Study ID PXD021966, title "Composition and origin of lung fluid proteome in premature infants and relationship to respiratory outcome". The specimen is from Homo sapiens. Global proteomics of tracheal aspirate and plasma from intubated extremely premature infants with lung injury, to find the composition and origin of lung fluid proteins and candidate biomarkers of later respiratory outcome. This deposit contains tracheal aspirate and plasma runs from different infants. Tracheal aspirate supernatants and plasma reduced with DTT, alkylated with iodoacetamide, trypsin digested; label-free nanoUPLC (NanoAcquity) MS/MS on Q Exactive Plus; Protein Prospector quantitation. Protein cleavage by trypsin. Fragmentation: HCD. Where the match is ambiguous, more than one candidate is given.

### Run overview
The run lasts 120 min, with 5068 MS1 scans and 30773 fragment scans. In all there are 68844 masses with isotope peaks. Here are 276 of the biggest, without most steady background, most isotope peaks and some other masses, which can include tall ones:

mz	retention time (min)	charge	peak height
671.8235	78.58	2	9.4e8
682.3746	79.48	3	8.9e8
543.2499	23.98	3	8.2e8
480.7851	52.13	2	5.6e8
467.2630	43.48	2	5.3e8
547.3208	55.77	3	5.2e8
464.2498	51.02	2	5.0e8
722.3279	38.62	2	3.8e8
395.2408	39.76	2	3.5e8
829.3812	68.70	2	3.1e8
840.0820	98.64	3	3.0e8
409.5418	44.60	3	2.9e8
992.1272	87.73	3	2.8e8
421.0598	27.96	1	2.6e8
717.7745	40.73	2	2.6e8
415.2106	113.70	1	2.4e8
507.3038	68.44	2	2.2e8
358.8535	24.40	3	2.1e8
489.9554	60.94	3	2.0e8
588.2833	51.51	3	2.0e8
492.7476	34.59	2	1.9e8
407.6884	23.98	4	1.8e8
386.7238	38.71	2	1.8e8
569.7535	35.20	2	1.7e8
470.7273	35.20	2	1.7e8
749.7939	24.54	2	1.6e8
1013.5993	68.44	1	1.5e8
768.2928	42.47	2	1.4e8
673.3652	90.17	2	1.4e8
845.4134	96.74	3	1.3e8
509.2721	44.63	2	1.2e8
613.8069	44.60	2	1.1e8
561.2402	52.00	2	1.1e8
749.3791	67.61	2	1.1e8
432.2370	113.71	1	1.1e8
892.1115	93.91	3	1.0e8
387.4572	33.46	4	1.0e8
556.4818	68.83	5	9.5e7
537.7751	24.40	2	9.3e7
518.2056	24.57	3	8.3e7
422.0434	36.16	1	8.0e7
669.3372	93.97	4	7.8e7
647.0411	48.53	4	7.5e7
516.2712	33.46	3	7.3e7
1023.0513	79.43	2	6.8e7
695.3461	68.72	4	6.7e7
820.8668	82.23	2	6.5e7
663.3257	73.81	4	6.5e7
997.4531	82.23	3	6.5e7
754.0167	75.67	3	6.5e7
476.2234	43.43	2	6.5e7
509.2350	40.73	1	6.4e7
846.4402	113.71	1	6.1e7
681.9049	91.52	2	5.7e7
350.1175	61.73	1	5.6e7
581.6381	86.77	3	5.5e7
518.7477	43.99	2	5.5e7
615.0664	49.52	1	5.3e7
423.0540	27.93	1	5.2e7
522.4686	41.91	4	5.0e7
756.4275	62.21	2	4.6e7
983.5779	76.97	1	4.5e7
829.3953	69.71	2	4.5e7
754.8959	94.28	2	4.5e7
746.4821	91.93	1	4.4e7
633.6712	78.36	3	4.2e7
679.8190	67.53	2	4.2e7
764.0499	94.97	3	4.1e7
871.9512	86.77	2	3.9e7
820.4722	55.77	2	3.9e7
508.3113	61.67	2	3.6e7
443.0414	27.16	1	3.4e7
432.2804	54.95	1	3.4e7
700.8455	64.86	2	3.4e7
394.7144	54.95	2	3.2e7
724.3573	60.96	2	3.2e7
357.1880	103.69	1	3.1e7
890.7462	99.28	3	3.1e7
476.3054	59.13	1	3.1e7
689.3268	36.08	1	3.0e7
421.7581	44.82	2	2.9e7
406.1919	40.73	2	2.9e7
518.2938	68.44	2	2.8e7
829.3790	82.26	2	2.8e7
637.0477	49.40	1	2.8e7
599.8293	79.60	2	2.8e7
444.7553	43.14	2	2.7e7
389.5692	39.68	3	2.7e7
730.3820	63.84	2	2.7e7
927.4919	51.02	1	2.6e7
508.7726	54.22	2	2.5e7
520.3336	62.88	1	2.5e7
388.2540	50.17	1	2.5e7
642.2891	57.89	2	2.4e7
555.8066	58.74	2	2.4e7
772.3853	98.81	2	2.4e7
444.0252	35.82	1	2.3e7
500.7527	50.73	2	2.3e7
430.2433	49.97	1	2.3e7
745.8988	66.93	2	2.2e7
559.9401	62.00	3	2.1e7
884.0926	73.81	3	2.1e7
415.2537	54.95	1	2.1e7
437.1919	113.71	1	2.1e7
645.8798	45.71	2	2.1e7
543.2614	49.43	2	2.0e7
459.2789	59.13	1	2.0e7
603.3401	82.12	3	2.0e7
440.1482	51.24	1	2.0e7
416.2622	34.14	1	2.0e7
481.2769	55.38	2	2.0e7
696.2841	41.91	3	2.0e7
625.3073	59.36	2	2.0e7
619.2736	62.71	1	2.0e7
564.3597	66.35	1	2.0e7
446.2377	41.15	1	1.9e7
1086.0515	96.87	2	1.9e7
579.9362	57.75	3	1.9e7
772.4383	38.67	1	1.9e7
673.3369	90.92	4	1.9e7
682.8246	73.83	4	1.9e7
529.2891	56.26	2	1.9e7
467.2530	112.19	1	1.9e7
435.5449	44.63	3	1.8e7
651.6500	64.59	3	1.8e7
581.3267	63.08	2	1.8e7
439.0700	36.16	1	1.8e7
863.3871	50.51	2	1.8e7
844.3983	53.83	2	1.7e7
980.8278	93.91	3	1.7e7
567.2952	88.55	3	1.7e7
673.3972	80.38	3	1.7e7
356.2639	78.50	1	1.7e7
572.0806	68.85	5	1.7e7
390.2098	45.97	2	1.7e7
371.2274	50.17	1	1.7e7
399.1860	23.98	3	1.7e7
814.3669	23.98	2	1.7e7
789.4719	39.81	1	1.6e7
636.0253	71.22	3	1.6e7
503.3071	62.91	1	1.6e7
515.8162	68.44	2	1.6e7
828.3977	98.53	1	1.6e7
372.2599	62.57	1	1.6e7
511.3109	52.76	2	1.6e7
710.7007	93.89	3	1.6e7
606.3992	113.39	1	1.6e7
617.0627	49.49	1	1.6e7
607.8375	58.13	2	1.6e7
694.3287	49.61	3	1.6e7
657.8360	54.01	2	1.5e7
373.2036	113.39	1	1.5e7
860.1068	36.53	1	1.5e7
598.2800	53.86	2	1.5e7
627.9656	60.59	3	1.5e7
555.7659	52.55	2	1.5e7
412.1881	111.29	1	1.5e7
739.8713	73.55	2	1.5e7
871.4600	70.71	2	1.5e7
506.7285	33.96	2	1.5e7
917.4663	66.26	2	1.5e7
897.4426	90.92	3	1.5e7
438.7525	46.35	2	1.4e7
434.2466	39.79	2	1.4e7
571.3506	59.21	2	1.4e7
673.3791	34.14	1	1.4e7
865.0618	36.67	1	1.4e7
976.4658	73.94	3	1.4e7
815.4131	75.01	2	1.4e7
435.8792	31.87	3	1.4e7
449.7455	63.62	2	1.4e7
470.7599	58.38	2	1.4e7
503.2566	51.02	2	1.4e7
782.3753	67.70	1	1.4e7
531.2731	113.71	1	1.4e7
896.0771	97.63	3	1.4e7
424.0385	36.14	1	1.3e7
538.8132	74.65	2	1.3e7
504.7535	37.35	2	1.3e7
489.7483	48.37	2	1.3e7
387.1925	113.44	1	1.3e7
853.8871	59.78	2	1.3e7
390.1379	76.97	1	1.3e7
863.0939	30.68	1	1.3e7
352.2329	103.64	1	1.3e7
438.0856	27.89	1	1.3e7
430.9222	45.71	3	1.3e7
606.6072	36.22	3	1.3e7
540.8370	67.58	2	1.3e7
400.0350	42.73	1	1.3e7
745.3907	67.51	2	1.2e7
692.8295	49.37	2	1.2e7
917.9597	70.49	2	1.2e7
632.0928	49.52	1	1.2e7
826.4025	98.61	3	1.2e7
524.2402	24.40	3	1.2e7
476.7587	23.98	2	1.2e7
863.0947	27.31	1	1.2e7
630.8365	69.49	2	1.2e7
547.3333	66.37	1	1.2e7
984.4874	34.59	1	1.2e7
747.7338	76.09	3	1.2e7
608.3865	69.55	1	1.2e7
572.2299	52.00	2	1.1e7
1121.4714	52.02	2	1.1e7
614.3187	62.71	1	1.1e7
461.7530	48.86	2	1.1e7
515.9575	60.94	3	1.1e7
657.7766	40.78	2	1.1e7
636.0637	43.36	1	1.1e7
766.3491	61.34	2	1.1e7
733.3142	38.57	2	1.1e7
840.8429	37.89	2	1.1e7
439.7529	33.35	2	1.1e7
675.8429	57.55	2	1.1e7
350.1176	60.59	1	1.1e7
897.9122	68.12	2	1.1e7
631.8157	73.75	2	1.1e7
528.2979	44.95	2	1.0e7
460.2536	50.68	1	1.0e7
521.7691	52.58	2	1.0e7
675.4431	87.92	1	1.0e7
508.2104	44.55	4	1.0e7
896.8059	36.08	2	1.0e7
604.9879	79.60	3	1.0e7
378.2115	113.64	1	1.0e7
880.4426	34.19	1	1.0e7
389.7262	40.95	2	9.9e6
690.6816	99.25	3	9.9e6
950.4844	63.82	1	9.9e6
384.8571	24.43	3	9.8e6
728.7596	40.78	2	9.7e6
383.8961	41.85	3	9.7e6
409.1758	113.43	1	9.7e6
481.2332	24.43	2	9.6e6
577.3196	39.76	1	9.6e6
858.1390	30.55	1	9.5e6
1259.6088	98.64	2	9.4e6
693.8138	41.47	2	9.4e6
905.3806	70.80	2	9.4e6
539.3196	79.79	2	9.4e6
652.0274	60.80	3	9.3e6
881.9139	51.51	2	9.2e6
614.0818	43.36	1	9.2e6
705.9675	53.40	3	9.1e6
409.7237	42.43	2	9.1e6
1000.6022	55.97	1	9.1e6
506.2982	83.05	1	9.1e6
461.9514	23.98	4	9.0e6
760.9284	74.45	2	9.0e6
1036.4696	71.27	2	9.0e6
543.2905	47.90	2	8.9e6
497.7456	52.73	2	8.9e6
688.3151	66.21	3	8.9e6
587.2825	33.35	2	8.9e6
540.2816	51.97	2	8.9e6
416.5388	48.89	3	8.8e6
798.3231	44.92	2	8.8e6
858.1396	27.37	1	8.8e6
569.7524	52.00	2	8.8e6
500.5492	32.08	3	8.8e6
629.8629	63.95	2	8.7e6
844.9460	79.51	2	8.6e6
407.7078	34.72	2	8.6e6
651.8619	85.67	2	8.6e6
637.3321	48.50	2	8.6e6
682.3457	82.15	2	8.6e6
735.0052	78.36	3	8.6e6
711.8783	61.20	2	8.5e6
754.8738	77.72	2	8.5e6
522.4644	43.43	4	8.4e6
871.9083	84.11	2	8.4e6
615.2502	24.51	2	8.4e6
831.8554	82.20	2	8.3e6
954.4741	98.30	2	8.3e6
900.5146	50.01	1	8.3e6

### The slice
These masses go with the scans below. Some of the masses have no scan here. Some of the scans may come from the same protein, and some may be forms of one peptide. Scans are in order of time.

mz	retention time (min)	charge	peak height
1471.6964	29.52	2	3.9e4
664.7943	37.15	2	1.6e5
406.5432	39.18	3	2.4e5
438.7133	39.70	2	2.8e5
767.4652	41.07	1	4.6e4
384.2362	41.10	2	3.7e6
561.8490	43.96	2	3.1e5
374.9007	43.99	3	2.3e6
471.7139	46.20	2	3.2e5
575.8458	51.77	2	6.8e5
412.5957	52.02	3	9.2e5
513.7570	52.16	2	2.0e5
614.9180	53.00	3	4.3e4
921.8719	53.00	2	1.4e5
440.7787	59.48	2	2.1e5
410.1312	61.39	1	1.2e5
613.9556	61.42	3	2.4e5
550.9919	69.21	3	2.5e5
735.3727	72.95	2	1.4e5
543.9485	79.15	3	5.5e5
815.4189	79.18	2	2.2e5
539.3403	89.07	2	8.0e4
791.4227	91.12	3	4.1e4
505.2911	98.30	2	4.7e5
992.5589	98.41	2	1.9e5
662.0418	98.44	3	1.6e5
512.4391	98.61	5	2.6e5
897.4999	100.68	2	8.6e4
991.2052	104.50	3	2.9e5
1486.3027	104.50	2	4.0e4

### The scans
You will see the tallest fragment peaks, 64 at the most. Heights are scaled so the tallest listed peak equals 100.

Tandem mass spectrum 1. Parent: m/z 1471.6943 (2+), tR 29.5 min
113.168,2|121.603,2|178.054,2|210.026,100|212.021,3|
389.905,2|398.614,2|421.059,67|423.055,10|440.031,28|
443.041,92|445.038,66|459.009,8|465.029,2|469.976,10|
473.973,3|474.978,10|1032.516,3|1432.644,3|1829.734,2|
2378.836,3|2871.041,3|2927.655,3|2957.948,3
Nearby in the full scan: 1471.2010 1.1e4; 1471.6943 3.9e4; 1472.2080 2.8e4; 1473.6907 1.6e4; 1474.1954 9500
Matched peaks: none made
Possible sequences: unassigned

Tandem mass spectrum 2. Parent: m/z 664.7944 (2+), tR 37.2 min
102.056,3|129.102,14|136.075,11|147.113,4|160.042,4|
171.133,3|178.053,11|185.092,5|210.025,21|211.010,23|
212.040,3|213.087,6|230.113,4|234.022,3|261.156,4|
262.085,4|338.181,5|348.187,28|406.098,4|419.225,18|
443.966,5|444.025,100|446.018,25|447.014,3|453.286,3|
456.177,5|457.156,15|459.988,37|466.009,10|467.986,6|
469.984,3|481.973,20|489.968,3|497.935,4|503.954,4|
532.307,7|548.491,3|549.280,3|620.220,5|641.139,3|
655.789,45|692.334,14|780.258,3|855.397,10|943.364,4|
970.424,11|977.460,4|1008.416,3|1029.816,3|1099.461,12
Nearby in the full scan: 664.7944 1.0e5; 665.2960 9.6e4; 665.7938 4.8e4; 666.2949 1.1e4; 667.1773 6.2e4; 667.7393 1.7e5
Matched peaks: precursor-H2O(2+) (655.789); y3 (348.187); y4 (419.225); b4-NH3 (457.156); y6 (692.334); y1-H2O (129.102); y9 (1099.461); immonium Y (136.075); y8 (970.424); y7 (855.397); y5 (532.307); b2-NH3 (213.087); b5-NH3 (620.220); b4-H2O (456.177); y2 (261.156); b2 (230.113); y1 (147.113); immonium E (102.056); b6-NH3 (780.258)
Possible sequences:
  QTEDYC(cam)LASNK: secure, 99%
Protein: Kunitz-type protease inhibitor 1 (SPINT1, O43278)

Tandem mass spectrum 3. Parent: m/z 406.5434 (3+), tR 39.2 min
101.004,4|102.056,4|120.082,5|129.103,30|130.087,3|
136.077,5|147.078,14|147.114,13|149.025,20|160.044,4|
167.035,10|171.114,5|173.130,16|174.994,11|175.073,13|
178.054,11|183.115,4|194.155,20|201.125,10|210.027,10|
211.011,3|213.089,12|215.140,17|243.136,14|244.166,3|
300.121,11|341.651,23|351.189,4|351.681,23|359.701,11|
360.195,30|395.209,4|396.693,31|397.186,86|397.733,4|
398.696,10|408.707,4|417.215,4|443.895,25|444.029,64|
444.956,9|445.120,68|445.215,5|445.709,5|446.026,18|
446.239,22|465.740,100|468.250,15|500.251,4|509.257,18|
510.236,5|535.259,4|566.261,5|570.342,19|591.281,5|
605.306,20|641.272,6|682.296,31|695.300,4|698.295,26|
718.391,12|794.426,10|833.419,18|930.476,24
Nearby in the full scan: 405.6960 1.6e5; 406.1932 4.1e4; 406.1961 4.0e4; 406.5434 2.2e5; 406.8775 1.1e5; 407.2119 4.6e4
Matched peaks: y8(2+) (465.740); y1-H2O (129.103); y8 (930.476); y5 (605.306); y9(2+) (509.257); y7 (833.419); a2 (173.130); y4 (468.250); y2-NH3(2+) (147.078); y1 (147.114); y6 (718.391); int(SPD) (300.121); y6(2+) (359.701); b2 (201.125); immonium Y (136.077); y6-NH3(2+) (351.189); b2-H2O (183.115); y7(2+) (417.215); y9-H2O(2+) (500.251); y1-NH3 (130.087)
Possible sequences:
  ISSPDIHGTYK: secure, 99%
Protein: Pigment epithelium-derived factor (SERPINF1, P36955)

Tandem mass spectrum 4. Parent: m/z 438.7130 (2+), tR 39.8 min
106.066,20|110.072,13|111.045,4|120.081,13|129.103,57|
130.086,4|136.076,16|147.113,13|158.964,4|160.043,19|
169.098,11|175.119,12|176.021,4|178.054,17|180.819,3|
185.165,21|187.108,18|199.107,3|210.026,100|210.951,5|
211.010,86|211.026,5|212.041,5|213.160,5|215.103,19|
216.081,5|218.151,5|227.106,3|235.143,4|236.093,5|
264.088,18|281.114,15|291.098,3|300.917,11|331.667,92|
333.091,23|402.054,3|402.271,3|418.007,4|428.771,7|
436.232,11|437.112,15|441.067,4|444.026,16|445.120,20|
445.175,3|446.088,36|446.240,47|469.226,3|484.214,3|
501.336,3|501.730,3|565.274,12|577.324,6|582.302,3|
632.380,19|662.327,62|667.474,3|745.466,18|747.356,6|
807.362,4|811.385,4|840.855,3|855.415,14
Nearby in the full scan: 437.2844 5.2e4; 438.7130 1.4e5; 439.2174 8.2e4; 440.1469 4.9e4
Matched peaks: y5(2+) (331.667); y5 (662.327); y3 (446.240); b2 (215.103); a2 (187.108); y1 (175.119)
Possible sequences:
  VDSEDRR: outside chance, 30%
Protein: Ubiquitin carboxyl-terminal hydrolase 39 (USP39, Q53GS9), if the peptide is right

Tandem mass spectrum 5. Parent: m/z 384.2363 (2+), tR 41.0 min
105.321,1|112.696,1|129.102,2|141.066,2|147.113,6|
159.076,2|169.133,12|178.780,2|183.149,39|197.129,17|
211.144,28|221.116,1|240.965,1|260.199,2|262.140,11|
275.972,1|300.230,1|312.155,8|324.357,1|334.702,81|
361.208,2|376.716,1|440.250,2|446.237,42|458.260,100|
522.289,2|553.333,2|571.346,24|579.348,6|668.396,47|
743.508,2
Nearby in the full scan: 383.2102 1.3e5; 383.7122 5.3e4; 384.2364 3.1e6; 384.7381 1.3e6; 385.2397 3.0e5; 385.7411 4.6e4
Matched peaks: y4 (458.260); y6(2+) (334.702); y6 (668.396); int(PL-CO) (183.149); int(PL) (211.144); y5 (571.346); b2 (197.129); a2 (169.133); y2 (262.140); int(PVD) (312.155); y1 (147.113); y4-H2O (440.250); y3 (361.208); int(PLPVD) (522.289); y5-H2O (553.333); y1-H2O (129.102)
Possible sequences:
  VPLPVDK: secure, 99%
Protein: Secretoglobin family 3A member 2 (SCGB3A2, Q96PL1)

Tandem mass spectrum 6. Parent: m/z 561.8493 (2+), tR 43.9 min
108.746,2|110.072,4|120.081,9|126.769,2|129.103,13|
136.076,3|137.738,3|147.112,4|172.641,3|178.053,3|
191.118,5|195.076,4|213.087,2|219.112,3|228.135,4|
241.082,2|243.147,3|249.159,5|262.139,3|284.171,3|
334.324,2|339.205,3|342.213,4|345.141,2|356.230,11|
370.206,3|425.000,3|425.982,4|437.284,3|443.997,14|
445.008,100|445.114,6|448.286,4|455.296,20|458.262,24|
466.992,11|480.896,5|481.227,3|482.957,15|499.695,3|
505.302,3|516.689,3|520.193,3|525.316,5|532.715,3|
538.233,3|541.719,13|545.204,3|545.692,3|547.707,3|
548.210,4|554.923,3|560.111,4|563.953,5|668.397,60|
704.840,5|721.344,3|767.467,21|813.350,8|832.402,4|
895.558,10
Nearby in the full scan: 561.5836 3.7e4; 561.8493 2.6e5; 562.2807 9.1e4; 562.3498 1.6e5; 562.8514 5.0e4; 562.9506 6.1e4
Against scan 5, this peptide measures about 355.23 Da heavier. Shared peaks include that scan's y1, y2, y4 and y6.
Matched peaks: y6 (668.397); y4 (458.262); y7 (767.467); b4 (455.296); y1-H2O (129.103); b3 (356.230); y8 (895.558); b2 (228.135); y1 (147.112); int(NKV) (342.213); y8(2+) (448.286); y2 (262.139); y9(2+) (505.302); b3-NH3 (339.205); b4-H2O (437.284)
Possible sequences:
  INKVPLPVDK: secure, 99%
Protein: Secretoglobin family 3A member 2 (SCGB3A2, Q96PL1)

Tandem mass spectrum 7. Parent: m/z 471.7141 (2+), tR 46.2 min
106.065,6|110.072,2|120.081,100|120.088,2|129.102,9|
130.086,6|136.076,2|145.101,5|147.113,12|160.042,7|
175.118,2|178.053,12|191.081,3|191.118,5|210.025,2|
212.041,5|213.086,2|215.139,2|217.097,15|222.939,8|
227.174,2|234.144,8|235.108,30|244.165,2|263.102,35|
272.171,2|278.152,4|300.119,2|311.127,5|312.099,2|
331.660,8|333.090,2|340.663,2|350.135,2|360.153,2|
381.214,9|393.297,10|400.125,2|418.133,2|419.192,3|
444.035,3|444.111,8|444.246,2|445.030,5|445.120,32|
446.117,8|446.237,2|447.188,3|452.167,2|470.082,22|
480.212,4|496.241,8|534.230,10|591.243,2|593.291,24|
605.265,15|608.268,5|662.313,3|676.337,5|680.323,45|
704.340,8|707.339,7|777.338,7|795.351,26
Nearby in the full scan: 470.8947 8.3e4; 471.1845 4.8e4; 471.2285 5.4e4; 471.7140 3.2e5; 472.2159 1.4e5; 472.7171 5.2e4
Matched peaks: immonium F (120.081); y6 (680.323); b2 (263.102); a2 (235.108); y7 (795.351); y5 (593.291); y1 (147.113); y3 (381.214); y1-H2O (129.102); y4 (496.241); y2 (234.144); y6-H2O(2+) (331.660); y7-H2O (777.338); y1-NH3 (130.086); y6-H2O (662.313); b4 (447.188); a4 (419.192); y6(2+) (340.663); int(DSP) (300.119); b3 (350.135); int(PD) (213.086); int(PDF) (360.153)
Possible sequences:
  FDSPDFSK: secure, 99%
Protein: Pigment epithelium-derived factor (SERPINF1, P36955)

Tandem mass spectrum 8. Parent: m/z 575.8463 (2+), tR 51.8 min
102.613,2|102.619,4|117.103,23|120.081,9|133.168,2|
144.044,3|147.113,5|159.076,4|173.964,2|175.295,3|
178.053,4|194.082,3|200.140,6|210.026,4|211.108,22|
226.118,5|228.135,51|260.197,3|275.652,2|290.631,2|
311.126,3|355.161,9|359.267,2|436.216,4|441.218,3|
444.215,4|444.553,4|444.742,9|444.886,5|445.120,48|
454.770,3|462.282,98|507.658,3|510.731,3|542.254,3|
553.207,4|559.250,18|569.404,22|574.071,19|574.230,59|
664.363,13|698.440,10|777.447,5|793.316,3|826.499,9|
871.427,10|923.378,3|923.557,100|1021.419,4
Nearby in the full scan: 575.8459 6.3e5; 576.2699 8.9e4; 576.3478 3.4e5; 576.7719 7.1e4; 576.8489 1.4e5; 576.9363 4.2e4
Matched peaks: y8 (923.557); y8(2+) (462.282); b2 (228.135); y5 (569.404); b2-NH3 (211.108); int(PQEPLV) (664.363); y6 (698.440); int(PQE) (355.161); y7 (826.499); a2 (200.140); y1 (147.113); int(QP) (226.118); b4-NH3 (436.216); y2 (260.197); y3 (359.267)
Possible sequences:
  VQPQEPLVLK: secure, 99%
Protein: Kunitz-type protease inhibitor 1 (SPINT1, O43278)

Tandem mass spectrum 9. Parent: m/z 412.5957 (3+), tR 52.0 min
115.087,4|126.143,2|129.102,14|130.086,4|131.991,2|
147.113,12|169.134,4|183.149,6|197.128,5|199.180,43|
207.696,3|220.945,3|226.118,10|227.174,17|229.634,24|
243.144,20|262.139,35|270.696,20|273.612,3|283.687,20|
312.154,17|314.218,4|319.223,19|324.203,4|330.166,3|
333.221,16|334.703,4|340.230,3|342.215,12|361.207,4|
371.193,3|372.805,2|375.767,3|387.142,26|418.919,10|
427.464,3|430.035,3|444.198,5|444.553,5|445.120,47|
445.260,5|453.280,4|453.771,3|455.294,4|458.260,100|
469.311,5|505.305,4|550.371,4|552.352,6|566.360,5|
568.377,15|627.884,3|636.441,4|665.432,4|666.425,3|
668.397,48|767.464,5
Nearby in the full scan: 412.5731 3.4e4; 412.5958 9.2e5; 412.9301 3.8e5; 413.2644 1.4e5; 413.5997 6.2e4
Against scan 6, the neutral mass is about 113.08 Da heavier. Recurring here: scan 6's y1, y2, y4, y6, y7 and y9(2+). Shifted by that mass: that scan's b3 to 469.311 (b4 here), b4 to 568.377 (b5 here).
Matched peaks: y4 (458.260); y6 (668.397); a2 (199.180); y2 (262.139); y4(2+) (229.634); int(NK) (243.144); b2 (227.174); int(PVD) (312.154); b6(2+) (333.221); b5 (568.377); y1-H2O (129.102); int(NKV) (342.215); y1 (147.113); int(VP) (197.128); b4 (469.311); y7 (767.464); b6 (665.432); b5-H2O (550.371); y9(2+) (505.305); int(VP-CO) (169.134); y6(2+) (334.703); y3 (361.207); y1-NH3 (130.086); int(INKV) (455.294)
Possible sequences:
  LINKVPLPVDK: secure, 99%
Protein: Secretoglobin family 3A member 2 (SCGB3A2, Q96PL1)

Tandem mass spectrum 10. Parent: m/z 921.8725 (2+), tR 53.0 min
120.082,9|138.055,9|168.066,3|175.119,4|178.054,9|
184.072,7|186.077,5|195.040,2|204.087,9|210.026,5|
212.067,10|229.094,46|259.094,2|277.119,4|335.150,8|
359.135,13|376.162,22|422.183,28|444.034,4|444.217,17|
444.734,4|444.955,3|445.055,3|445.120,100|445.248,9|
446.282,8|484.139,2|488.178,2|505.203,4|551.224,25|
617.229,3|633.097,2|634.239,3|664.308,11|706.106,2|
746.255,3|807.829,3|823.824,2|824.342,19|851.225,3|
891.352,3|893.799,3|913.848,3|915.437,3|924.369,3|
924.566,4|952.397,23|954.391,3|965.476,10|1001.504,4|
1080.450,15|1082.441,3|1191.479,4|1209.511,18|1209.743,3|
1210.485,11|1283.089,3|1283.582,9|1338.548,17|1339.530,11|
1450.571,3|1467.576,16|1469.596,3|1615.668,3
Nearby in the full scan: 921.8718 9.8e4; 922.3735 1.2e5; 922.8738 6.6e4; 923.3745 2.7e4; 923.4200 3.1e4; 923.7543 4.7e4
Matched peaks: b2 (229.094); y3 (422.183); y4 (551.224); y7 (952.397); b3 (376.162); y6 (824.342); y9 (1209.511); y10 (1338.548); y11 (1467.576); y8 (1080.450); b3-NH3 (359.135); y5 (664.308); b2-NH3 (212.067); immonium F (120.082); y2 (335.150); b4 (505.203); y1 (175.119); int(FE) (277.119); y9-H2O (1191.479); y12(2+) (807.829); b5 (634.239); y11-NH3 (1450.571); b6-NH3 (746.255); b7 (891.352); b5-NH3 (617.229); b4-NH3 (488.178); int(EE) (259.094)
Possible sequences:
  NNFEEEQQC(cam)LESC(cam)R: secure, 99%
Protein: Kunitz-type protease inhibitor 1 (SPINT1, O43278)

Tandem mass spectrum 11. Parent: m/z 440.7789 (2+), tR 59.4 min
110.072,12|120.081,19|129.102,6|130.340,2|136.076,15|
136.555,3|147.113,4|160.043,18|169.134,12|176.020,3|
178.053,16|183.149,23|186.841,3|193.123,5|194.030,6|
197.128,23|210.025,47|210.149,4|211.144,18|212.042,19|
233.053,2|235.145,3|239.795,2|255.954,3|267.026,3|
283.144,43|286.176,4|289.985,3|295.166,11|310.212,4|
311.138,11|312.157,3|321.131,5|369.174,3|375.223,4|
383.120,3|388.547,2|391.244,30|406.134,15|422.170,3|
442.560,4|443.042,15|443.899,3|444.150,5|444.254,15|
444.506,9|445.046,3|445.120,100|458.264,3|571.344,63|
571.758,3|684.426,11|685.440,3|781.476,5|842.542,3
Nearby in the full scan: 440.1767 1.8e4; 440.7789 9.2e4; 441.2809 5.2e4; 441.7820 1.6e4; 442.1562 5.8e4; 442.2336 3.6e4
Against scan 5, the neutral mass is about 113.09 Da heavier. Shared peaks include scan 5's b2. Shifted by that mass, divided by the ion's charge: scan 5's y2 to 375.223 (y3 here), y4 to 571.344 (y5 here), y5 to 684.426 (y6 here), y6 to 781.476 (y7 here), y6(2+) to 391.244 (y7(2+) here).
Matched peaks: y5 (571.344); y7(2+) (391.244); b2 (197.128); a2 (169.134); y6 (684.426); y7 (781.476); b3 (310.212); y3 (375.223); y5(2+) (286.176); int(PVD) (312.157)
Possible sequences:
  VPLPVDKL: probable, 90%
Protein: Secretoglobin family 3A member 2 (SCGB3A2, Q96PL1)

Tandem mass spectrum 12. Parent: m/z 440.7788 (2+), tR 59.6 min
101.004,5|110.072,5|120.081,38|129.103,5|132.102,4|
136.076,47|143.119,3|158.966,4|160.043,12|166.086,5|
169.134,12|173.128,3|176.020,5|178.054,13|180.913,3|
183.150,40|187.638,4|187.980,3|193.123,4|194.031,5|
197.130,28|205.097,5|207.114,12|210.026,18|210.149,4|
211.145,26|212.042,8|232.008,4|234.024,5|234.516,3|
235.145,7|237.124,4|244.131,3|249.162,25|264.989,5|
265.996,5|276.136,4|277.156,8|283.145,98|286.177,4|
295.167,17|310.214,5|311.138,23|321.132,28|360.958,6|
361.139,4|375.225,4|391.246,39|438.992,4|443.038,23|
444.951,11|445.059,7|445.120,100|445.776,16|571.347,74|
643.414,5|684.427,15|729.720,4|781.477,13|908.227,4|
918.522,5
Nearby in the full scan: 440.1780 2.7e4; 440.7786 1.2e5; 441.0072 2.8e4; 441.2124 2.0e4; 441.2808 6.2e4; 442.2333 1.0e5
Same precursor as scan 11 and at about the same time. Shared peaks include scan 11's b2, b3, y3, y5, y5(2+), y6, y7 and y7(2+).
Matched peaks: y5 (571.347); y7(2+) (391.246); b2 (197.130); y6 (684.427); y7 (781.477); a2 (169.134); b3 (310.214); y3 (375.225); y5(2+) (286.177); y1 (132.102)
Possible sequences:
  VPLPVDKL: probable, 95%
Protein: Secretoglobin family 3A member 2 (SCGB3A2, Q96PL1)

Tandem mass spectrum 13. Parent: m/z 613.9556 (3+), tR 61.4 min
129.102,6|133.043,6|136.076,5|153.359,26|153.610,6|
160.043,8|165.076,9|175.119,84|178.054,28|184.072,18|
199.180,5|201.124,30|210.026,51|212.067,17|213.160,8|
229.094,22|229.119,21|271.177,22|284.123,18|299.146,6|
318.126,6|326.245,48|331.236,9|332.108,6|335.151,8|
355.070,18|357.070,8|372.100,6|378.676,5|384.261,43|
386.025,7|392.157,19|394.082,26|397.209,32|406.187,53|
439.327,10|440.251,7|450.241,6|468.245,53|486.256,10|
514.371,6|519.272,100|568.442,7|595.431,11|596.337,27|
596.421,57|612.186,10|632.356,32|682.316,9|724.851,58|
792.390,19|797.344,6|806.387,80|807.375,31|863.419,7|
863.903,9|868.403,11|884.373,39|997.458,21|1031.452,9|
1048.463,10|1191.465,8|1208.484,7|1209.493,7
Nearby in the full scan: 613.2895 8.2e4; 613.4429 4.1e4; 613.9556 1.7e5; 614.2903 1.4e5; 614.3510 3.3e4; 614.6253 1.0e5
Matched peaks: y4 (519.272); y1 (175.119); y12(2+) (806.387); y11(2+) (724.851); y3 (406.187); y5 (632.356); b2 (229.094); b3 (392.157); y6 (792.390); b2-NH3 (212.067); b8 (1048.463); b8-NH3 (1031.452); b9-NH3 (1191.465); y2 (335.151); b9+i (1209.493); y13(2+) (863.419); b9 (1208.484); immonium C(cam) (133.043); y2-NH3 (318.126); immonium Y (136.076)
Possible sequences:
  NNYLREEEC(cam)ILAC(cam)R: secure, 99%
Protein: Kunitz-type protease inhibitor 1 (SPINT1, O43278)
Probably mixed in: DIISDTSGDFR (2+, m/z 613.29): b2 (229.119); y6 (682.316); y7 (797.344); y8 (884.373); y9 (997.458)

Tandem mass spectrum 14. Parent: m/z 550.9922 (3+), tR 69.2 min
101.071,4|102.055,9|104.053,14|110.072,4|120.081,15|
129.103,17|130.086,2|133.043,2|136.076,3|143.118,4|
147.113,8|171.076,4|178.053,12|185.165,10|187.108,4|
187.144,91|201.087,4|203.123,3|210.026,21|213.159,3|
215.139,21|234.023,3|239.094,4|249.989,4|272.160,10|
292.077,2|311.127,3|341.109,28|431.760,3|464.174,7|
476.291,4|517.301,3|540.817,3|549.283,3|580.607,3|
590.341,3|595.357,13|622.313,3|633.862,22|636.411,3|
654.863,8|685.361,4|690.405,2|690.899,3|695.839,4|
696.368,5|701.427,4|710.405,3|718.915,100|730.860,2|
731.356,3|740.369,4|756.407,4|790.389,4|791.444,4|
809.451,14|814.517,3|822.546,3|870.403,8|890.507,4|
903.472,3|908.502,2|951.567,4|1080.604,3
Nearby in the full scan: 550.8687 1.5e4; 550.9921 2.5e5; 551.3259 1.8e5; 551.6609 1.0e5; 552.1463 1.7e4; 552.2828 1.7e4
Matched peaks: y13(2+) (718.915); a2 (187.144); y11(2+) (633.862); b2 (215.139); y1-H2O (129.103); b3 (272.160); int(LV-CO) (185.165); immonium E (102.055); y1 (147.113); y8(2+) (476.291); int(SV) (187.108); y6 (701.427); immonium H (110.072); y8 (951.567); y7 (814.517); y10(2+) (590.341); y13-NH3(2+) (710.405); y9 (1080.604); y9(2+) (540.817); int(LV) (213.159); y12(2+) (690.405); y1-NH3 (130.086)
Possible sequences:
  TLGISVEHLVEGLRK: secure, 99%
Protein: Secretoglobin family 3A member 2 (SCGB3A2, Q96PL1)

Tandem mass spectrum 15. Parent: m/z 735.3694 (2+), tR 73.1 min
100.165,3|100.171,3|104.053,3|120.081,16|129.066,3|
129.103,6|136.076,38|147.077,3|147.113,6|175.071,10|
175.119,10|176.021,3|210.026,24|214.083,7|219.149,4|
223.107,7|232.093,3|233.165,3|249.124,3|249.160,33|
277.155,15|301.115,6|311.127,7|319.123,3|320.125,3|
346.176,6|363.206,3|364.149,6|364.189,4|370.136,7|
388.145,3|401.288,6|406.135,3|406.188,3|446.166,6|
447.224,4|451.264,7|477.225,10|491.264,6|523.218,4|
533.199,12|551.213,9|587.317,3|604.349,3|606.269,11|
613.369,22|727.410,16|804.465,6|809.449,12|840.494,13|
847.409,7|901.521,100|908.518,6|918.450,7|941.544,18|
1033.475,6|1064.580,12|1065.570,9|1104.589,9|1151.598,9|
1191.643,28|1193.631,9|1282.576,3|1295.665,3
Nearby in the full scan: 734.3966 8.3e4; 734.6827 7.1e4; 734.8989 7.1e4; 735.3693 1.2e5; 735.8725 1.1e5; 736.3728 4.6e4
Matched peaks: y8 (901.521); immonium Y (136.076); y9 (1064.580); b2 (175.071); b6-H2O (551.213); b3-H2O (214.083); y8(2+) (451.264); y1 (147.113); y1-H2O (129.103); y3-NH3 (346.176); y7 (804.465); b4-H2O (301.115); y4 (491.264); b3 (232.093); y12 (1295.665); b5-H2O (388.145); y3 (363.206); y5 (604.349); b4 (319.123); a2 (147.077); y5-NH3 (587.317)
Possible sequences:
  SSGSSYPSLLQCLK: secure, 99%
Protein: Trypsin (P00761, Sus scrofa), a common contaminant

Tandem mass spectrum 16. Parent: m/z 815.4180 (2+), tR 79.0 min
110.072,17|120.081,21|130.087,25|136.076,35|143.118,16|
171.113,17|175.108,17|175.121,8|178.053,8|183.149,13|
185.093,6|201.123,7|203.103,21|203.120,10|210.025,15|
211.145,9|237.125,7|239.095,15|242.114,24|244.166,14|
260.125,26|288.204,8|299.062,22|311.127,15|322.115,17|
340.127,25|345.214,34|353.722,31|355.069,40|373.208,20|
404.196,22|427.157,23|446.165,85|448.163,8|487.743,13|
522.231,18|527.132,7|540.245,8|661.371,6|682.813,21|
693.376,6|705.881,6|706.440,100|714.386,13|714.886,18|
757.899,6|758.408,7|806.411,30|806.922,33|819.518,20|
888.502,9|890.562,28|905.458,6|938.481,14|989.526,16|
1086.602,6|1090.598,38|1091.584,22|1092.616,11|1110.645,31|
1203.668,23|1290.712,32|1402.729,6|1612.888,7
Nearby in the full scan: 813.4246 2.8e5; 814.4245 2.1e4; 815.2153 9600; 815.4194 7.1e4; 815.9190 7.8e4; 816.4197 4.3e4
Matched peaks: y9 (1090.598); y11 (1290.712); precursor-H2O(2+) (806.411); b3 (340.127); y10 (1203.668); b4 (427.157); b5-H2O (522.231); y12(2+)+i (714.886); b3-H2O (322.115); immonium H (110.072); y8 (989.526); y12(2+) (714.386); y7 (888.502); b5 (540.245); y2 (288.204); y1 (175.121); y5 (661.371); y12-NH3(2+) (705.881); y13(2+) (757.899)
Possible sequences:
  DSHSLTTNIMEILR: secure, 99%
Protein: Fibrinogen alpha chain (FGA, P02671)

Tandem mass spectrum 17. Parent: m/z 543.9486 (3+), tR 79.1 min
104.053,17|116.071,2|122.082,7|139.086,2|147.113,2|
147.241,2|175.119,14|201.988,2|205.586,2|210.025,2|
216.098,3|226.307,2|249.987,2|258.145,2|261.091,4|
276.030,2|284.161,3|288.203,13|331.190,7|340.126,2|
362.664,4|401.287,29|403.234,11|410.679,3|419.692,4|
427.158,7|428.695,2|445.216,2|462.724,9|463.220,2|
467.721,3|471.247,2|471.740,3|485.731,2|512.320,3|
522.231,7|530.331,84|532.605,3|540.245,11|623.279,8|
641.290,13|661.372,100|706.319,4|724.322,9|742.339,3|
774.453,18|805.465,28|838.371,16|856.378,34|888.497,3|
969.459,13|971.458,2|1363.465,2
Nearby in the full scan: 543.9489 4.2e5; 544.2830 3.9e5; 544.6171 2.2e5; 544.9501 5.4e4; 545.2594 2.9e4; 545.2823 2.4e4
The same neutral mass as scan 16, at another charge and at about the same time. Shared peaks include scan 16's b3, b4, b5, y1, y2, y5 and y7.
Matched peaks: y5 (661.372); y4 (530.331); b8 (856.378); y3 (401.287); y6 (774.453); immonium M (104.053); b8-H2O (838.371); y1 (175.119); y2 (288.203); b9 (969.459); b6 (641.290); b5 (540.245); b7-H2O (724.322); b6-H2O (623.279); y5(2+) (331.190); b5-H2O (522.231); b4 (427.158); b7-H2O(2+) (362.664); int(ME) (261.091); b8-H2O(2+) (419.692); y4-H2O (512.320); int(TN) (216.098); y7 (888.497); b7 (742.339); b8(2+) (428.695); b3 (340.126)
Possible sequences:
  DSHSLTTNIMEILR: secure, 99%
Protein: Fibrinogen alpha chain (FGA, P02671)

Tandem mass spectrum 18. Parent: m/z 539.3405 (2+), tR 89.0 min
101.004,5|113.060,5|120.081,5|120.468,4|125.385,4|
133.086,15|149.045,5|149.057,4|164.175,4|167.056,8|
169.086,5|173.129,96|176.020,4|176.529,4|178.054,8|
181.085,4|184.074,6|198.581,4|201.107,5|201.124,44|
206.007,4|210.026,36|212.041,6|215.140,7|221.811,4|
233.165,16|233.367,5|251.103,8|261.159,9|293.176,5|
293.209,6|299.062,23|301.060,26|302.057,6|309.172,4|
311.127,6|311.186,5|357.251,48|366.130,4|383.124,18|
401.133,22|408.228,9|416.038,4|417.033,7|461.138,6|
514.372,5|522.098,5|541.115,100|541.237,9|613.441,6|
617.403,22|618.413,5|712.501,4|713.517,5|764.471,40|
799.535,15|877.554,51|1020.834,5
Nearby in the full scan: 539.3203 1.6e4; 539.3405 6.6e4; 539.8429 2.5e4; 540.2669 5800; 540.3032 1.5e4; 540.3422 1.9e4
Matched peaks: a2 (173.129); y7 (877.554); y3 (357.251); b2 (201.124); y6 (764.471); y5 (617.403); int(IFF) (408.228); immonium F (120.081)
Possible sequences:
  SIIFFLPLK: probable, 95%
Protein: Pigment epithelium-derived factor (SERPINF1, P36955)

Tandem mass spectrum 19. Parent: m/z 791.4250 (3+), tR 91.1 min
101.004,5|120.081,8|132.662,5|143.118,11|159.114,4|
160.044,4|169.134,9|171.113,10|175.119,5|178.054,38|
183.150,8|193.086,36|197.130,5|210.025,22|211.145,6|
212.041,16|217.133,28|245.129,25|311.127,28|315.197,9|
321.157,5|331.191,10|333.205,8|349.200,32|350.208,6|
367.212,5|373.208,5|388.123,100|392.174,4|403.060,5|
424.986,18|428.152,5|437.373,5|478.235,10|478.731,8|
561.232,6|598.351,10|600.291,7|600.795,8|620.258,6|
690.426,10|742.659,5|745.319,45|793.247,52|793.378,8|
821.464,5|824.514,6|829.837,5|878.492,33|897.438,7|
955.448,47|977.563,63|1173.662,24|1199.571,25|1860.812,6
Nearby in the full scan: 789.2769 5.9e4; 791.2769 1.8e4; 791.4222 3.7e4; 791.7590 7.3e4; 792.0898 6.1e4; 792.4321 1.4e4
Matched peaks: b10 (977.563); y9 (955.448); y7 (745.319); b9 (878.492); y11 (1199.571); b12 (1173.662); a2 (143.118); b7 (690.426); b2 (171.113); y9(2+) (478.235); immonium F (120.081); y11(2+)+i (600.795); y11(2+) (600.291); b8 (821.464)
Possible sequences:
  AVVHGILMGVPVPFPIPEPDGCK: probable, 90%
Protein: NPC intracellular cholesterol transporter 2 (NPC2, P61916)

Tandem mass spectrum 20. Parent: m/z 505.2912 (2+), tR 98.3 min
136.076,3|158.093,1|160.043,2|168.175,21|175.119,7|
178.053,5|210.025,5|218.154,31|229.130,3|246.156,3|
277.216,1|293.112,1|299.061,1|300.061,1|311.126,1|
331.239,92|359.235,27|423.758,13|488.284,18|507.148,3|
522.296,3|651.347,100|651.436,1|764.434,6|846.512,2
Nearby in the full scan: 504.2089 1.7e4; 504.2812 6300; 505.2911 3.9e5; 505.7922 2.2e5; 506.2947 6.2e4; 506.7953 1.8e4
Matched peaks: b6 (651.347); y3 (359.235); y4 (488.284); y1 (175.119); b7 (764.434); y2-NH3 (229.130); b5 (522.296); y2 (246.156); y1-NH3 (158.093)
Possible sequences:
  DPLVPEIAR: favoured, 75%
Protein: Ubiquitin-conjugating enzyme E2 D2 (UBE2D2, P62837) (or a close relative), if the peptide is right

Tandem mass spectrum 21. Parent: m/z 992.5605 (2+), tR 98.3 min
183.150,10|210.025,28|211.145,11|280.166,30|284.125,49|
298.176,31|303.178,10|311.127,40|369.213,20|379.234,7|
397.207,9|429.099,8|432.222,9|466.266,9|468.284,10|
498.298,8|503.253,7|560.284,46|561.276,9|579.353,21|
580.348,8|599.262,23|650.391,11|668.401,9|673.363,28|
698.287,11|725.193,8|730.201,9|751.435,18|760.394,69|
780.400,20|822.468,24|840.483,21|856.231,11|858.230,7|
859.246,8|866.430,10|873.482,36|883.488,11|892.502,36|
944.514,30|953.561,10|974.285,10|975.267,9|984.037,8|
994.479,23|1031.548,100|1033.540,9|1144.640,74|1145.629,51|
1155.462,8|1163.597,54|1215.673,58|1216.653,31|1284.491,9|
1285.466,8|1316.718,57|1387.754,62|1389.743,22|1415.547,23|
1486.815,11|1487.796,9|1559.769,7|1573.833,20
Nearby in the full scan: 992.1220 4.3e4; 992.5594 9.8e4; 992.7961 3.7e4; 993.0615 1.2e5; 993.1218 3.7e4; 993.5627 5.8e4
Matched peaks: y10 (1031.548); y11 (1144.640); y7 (760.394); y14 (1387.754); y12 (1215.673); y13 (1316.718); y5 (560.284); y8 (873.482); y18(2+) (892.502); b3 (298.176); b3-H2O (280.166); y9 (944.514); y6 (673.363); b9-H2O (822.468); b9 (840.483); b6-H2O (579.353); y16 (1573.833); b8-H2O (751.435); int(PL) (211.145); y18-H2O(2+) (883.488); b7-H2O (650.391); y15 (1486.815); b10 (953.561); int(PLSVA) (468.284); int(PL-CO) (183.150); y2 (303.178); b7 (668.401); y3 (432.222); b5 (498.298); precursor-NH3(2+) (984.037); y4 (503.253)
Possible sequences:
  LSPLSVATALSALSLGAEQR: secure, 99%
Protein: Pigment epithelium-derived factor (SERPINF1, P36955)

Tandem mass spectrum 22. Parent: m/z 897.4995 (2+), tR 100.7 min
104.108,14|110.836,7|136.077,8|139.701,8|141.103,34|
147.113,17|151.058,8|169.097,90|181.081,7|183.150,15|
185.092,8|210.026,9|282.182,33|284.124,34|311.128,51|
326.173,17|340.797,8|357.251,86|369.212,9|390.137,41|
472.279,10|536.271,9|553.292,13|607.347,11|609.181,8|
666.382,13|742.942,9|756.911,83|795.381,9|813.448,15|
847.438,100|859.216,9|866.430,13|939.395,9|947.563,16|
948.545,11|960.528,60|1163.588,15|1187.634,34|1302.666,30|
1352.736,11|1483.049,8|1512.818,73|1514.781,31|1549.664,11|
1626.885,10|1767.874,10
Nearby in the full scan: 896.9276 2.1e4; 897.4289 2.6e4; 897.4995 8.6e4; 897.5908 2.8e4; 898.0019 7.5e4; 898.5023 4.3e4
Matched peaks: y7 (847.438); b2 (169.097); y3 (357.251); y13(2+) (756.911); y13 (1512.818); y8 (960.528); a2 (141.103); b3 (282.182); y11 (1302.666); y1 (147.113); int(PLD) (326.173); b9 (947.563); y14(2+) (813.448); int(PLDNIL) (666.382); b6 (607.347); y4 (472.279)
Possible sequences:
  APLPLDNILPFMDPLK: secure, 99%
Protein: Secretoglobin family 3A member 2 (SCGB3A2, Q96PL1)

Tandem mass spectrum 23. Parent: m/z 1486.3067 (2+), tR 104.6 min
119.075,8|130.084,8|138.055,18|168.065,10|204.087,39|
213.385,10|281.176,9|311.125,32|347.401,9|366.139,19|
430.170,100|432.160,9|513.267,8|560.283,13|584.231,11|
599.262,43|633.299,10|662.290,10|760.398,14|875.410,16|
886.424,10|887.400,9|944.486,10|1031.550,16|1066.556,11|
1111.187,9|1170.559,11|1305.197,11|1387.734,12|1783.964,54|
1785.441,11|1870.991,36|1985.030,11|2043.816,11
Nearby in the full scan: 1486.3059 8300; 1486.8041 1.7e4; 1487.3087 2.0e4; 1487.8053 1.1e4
Compared with scan 21, this peptide measures about 987.49 Da heavier. The peaks in common include scan 21's y5, y7, y10 and y14.
Matched peaks: y18 (1783.964); y19 (1870.991); y10 (1031.550); b9 (875.410); y7 (760.398); y5 (560.283); y14 (1387.734); y26(2+) (1305.197); b7 (662.290)
Possible sequences:
  SSTSPTTNVLLSPLSVATALSALSLGAEQR: probable, 90%
Protein: Pigment epithelium-derived factor (SERPINF1, P36955)

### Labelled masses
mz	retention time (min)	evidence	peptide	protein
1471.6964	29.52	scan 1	unlabelled	-
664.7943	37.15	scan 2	QTEDYC(cam)LASNK	SPINT1
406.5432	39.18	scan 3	ISSPDIHGTYK	SERPINF1
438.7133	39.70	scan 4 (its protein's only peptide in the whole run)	VDSEDRR (only a guess)	USP39, if the peptide is right (rests on one peptide)
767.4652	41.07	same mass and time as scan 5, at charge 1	VPLPVDK	SCGB3A2
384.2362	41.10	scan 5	VPLPVDK	SCGB3A2
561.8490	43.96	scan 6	INKVPLPVDK	SCGB3A2
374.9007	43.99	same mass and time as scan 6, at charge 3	INKVPLPVDK	SCGB3A2
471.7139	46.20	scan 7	FDSPDFSK	SERPINF1
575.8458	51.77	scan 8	VQPQEPLVLK	SPINT1
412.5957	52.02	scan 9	LINKVPLPVDK	SCGB3A2
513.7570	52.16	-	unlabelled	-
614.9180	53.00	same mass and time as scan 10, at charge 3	NNFEEEQQC(cam)LESC(cam)R	SPINT1
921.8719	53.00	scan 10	NNFEEEQQC(cam)LESC(cam)R	SPINT1
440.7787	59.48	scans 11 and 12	VPLPVDKL	SCGB3A2
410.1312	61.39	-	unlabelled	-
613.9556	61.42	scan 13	NNYLREEEC(cam)ILAC(cam)R	SPINT1
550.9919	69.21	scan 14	TLGISVEHLVEGLRK	SCGB3A2
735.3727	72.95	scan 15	SSGSSYPSLLQCLK	Trypsin (P00761) of Sus scrofa, a contaminant
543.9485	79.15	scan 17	DSHSLTTNIMEILR	FGA
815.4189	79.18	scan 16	DSHSLTTNIMEILR	FGA
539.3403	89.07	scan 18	SIIFFLPLK	SERPINF1
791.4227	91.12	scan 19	AVVHGILMGVPVPFPIPEPDGCK	NPC2
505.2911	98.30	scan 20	DPLVPEIAR (uncertain)	UBE2D2 (or a close relative), if the peptide is right
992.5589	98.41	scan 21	LSPLSVATALSALSLGAEQR	SERPINF1
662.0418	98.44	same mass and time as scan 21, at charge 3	LSPLSVATALSALSLGAEQR	SERPINF1
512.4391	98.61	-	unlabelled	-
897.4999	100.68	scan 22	APLPLDNILPFMDPLK	SCGB3A2
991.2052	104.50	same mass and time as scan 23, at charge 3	SSTSPTTNVLLSPLSVATALSALSLGAEQR	SERPINF1
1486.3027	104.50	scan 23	SSTSPTTNVLLSPLSVATALSALSLGAEQR	SERPINF1

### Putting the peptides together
- Scans 2, 8, 10 and 13: 4 peptides of Kunitz-type protease inhibitor 1 (SPINT1, O43278). These scans cover residues 173-182, 245-255, 288-301 and 429-442 of its 529 residues.
- Scans 3, 7, 18, 21 and 23: 5 peptides of Pigment epithelium-derived factor (SERPINF1, P36955). These scans cover residues 70-99, 113-123, 273-281 and 338-345 of its 418 residues.
- Scans 5, 6, 9, 11, 12, 14 and 22: 6 peptides of Secretoglobin family 3A member 2 (SCGB3A2, Q96PL1). These scans cover residues 23-50 and 55-69 of its 93 residues.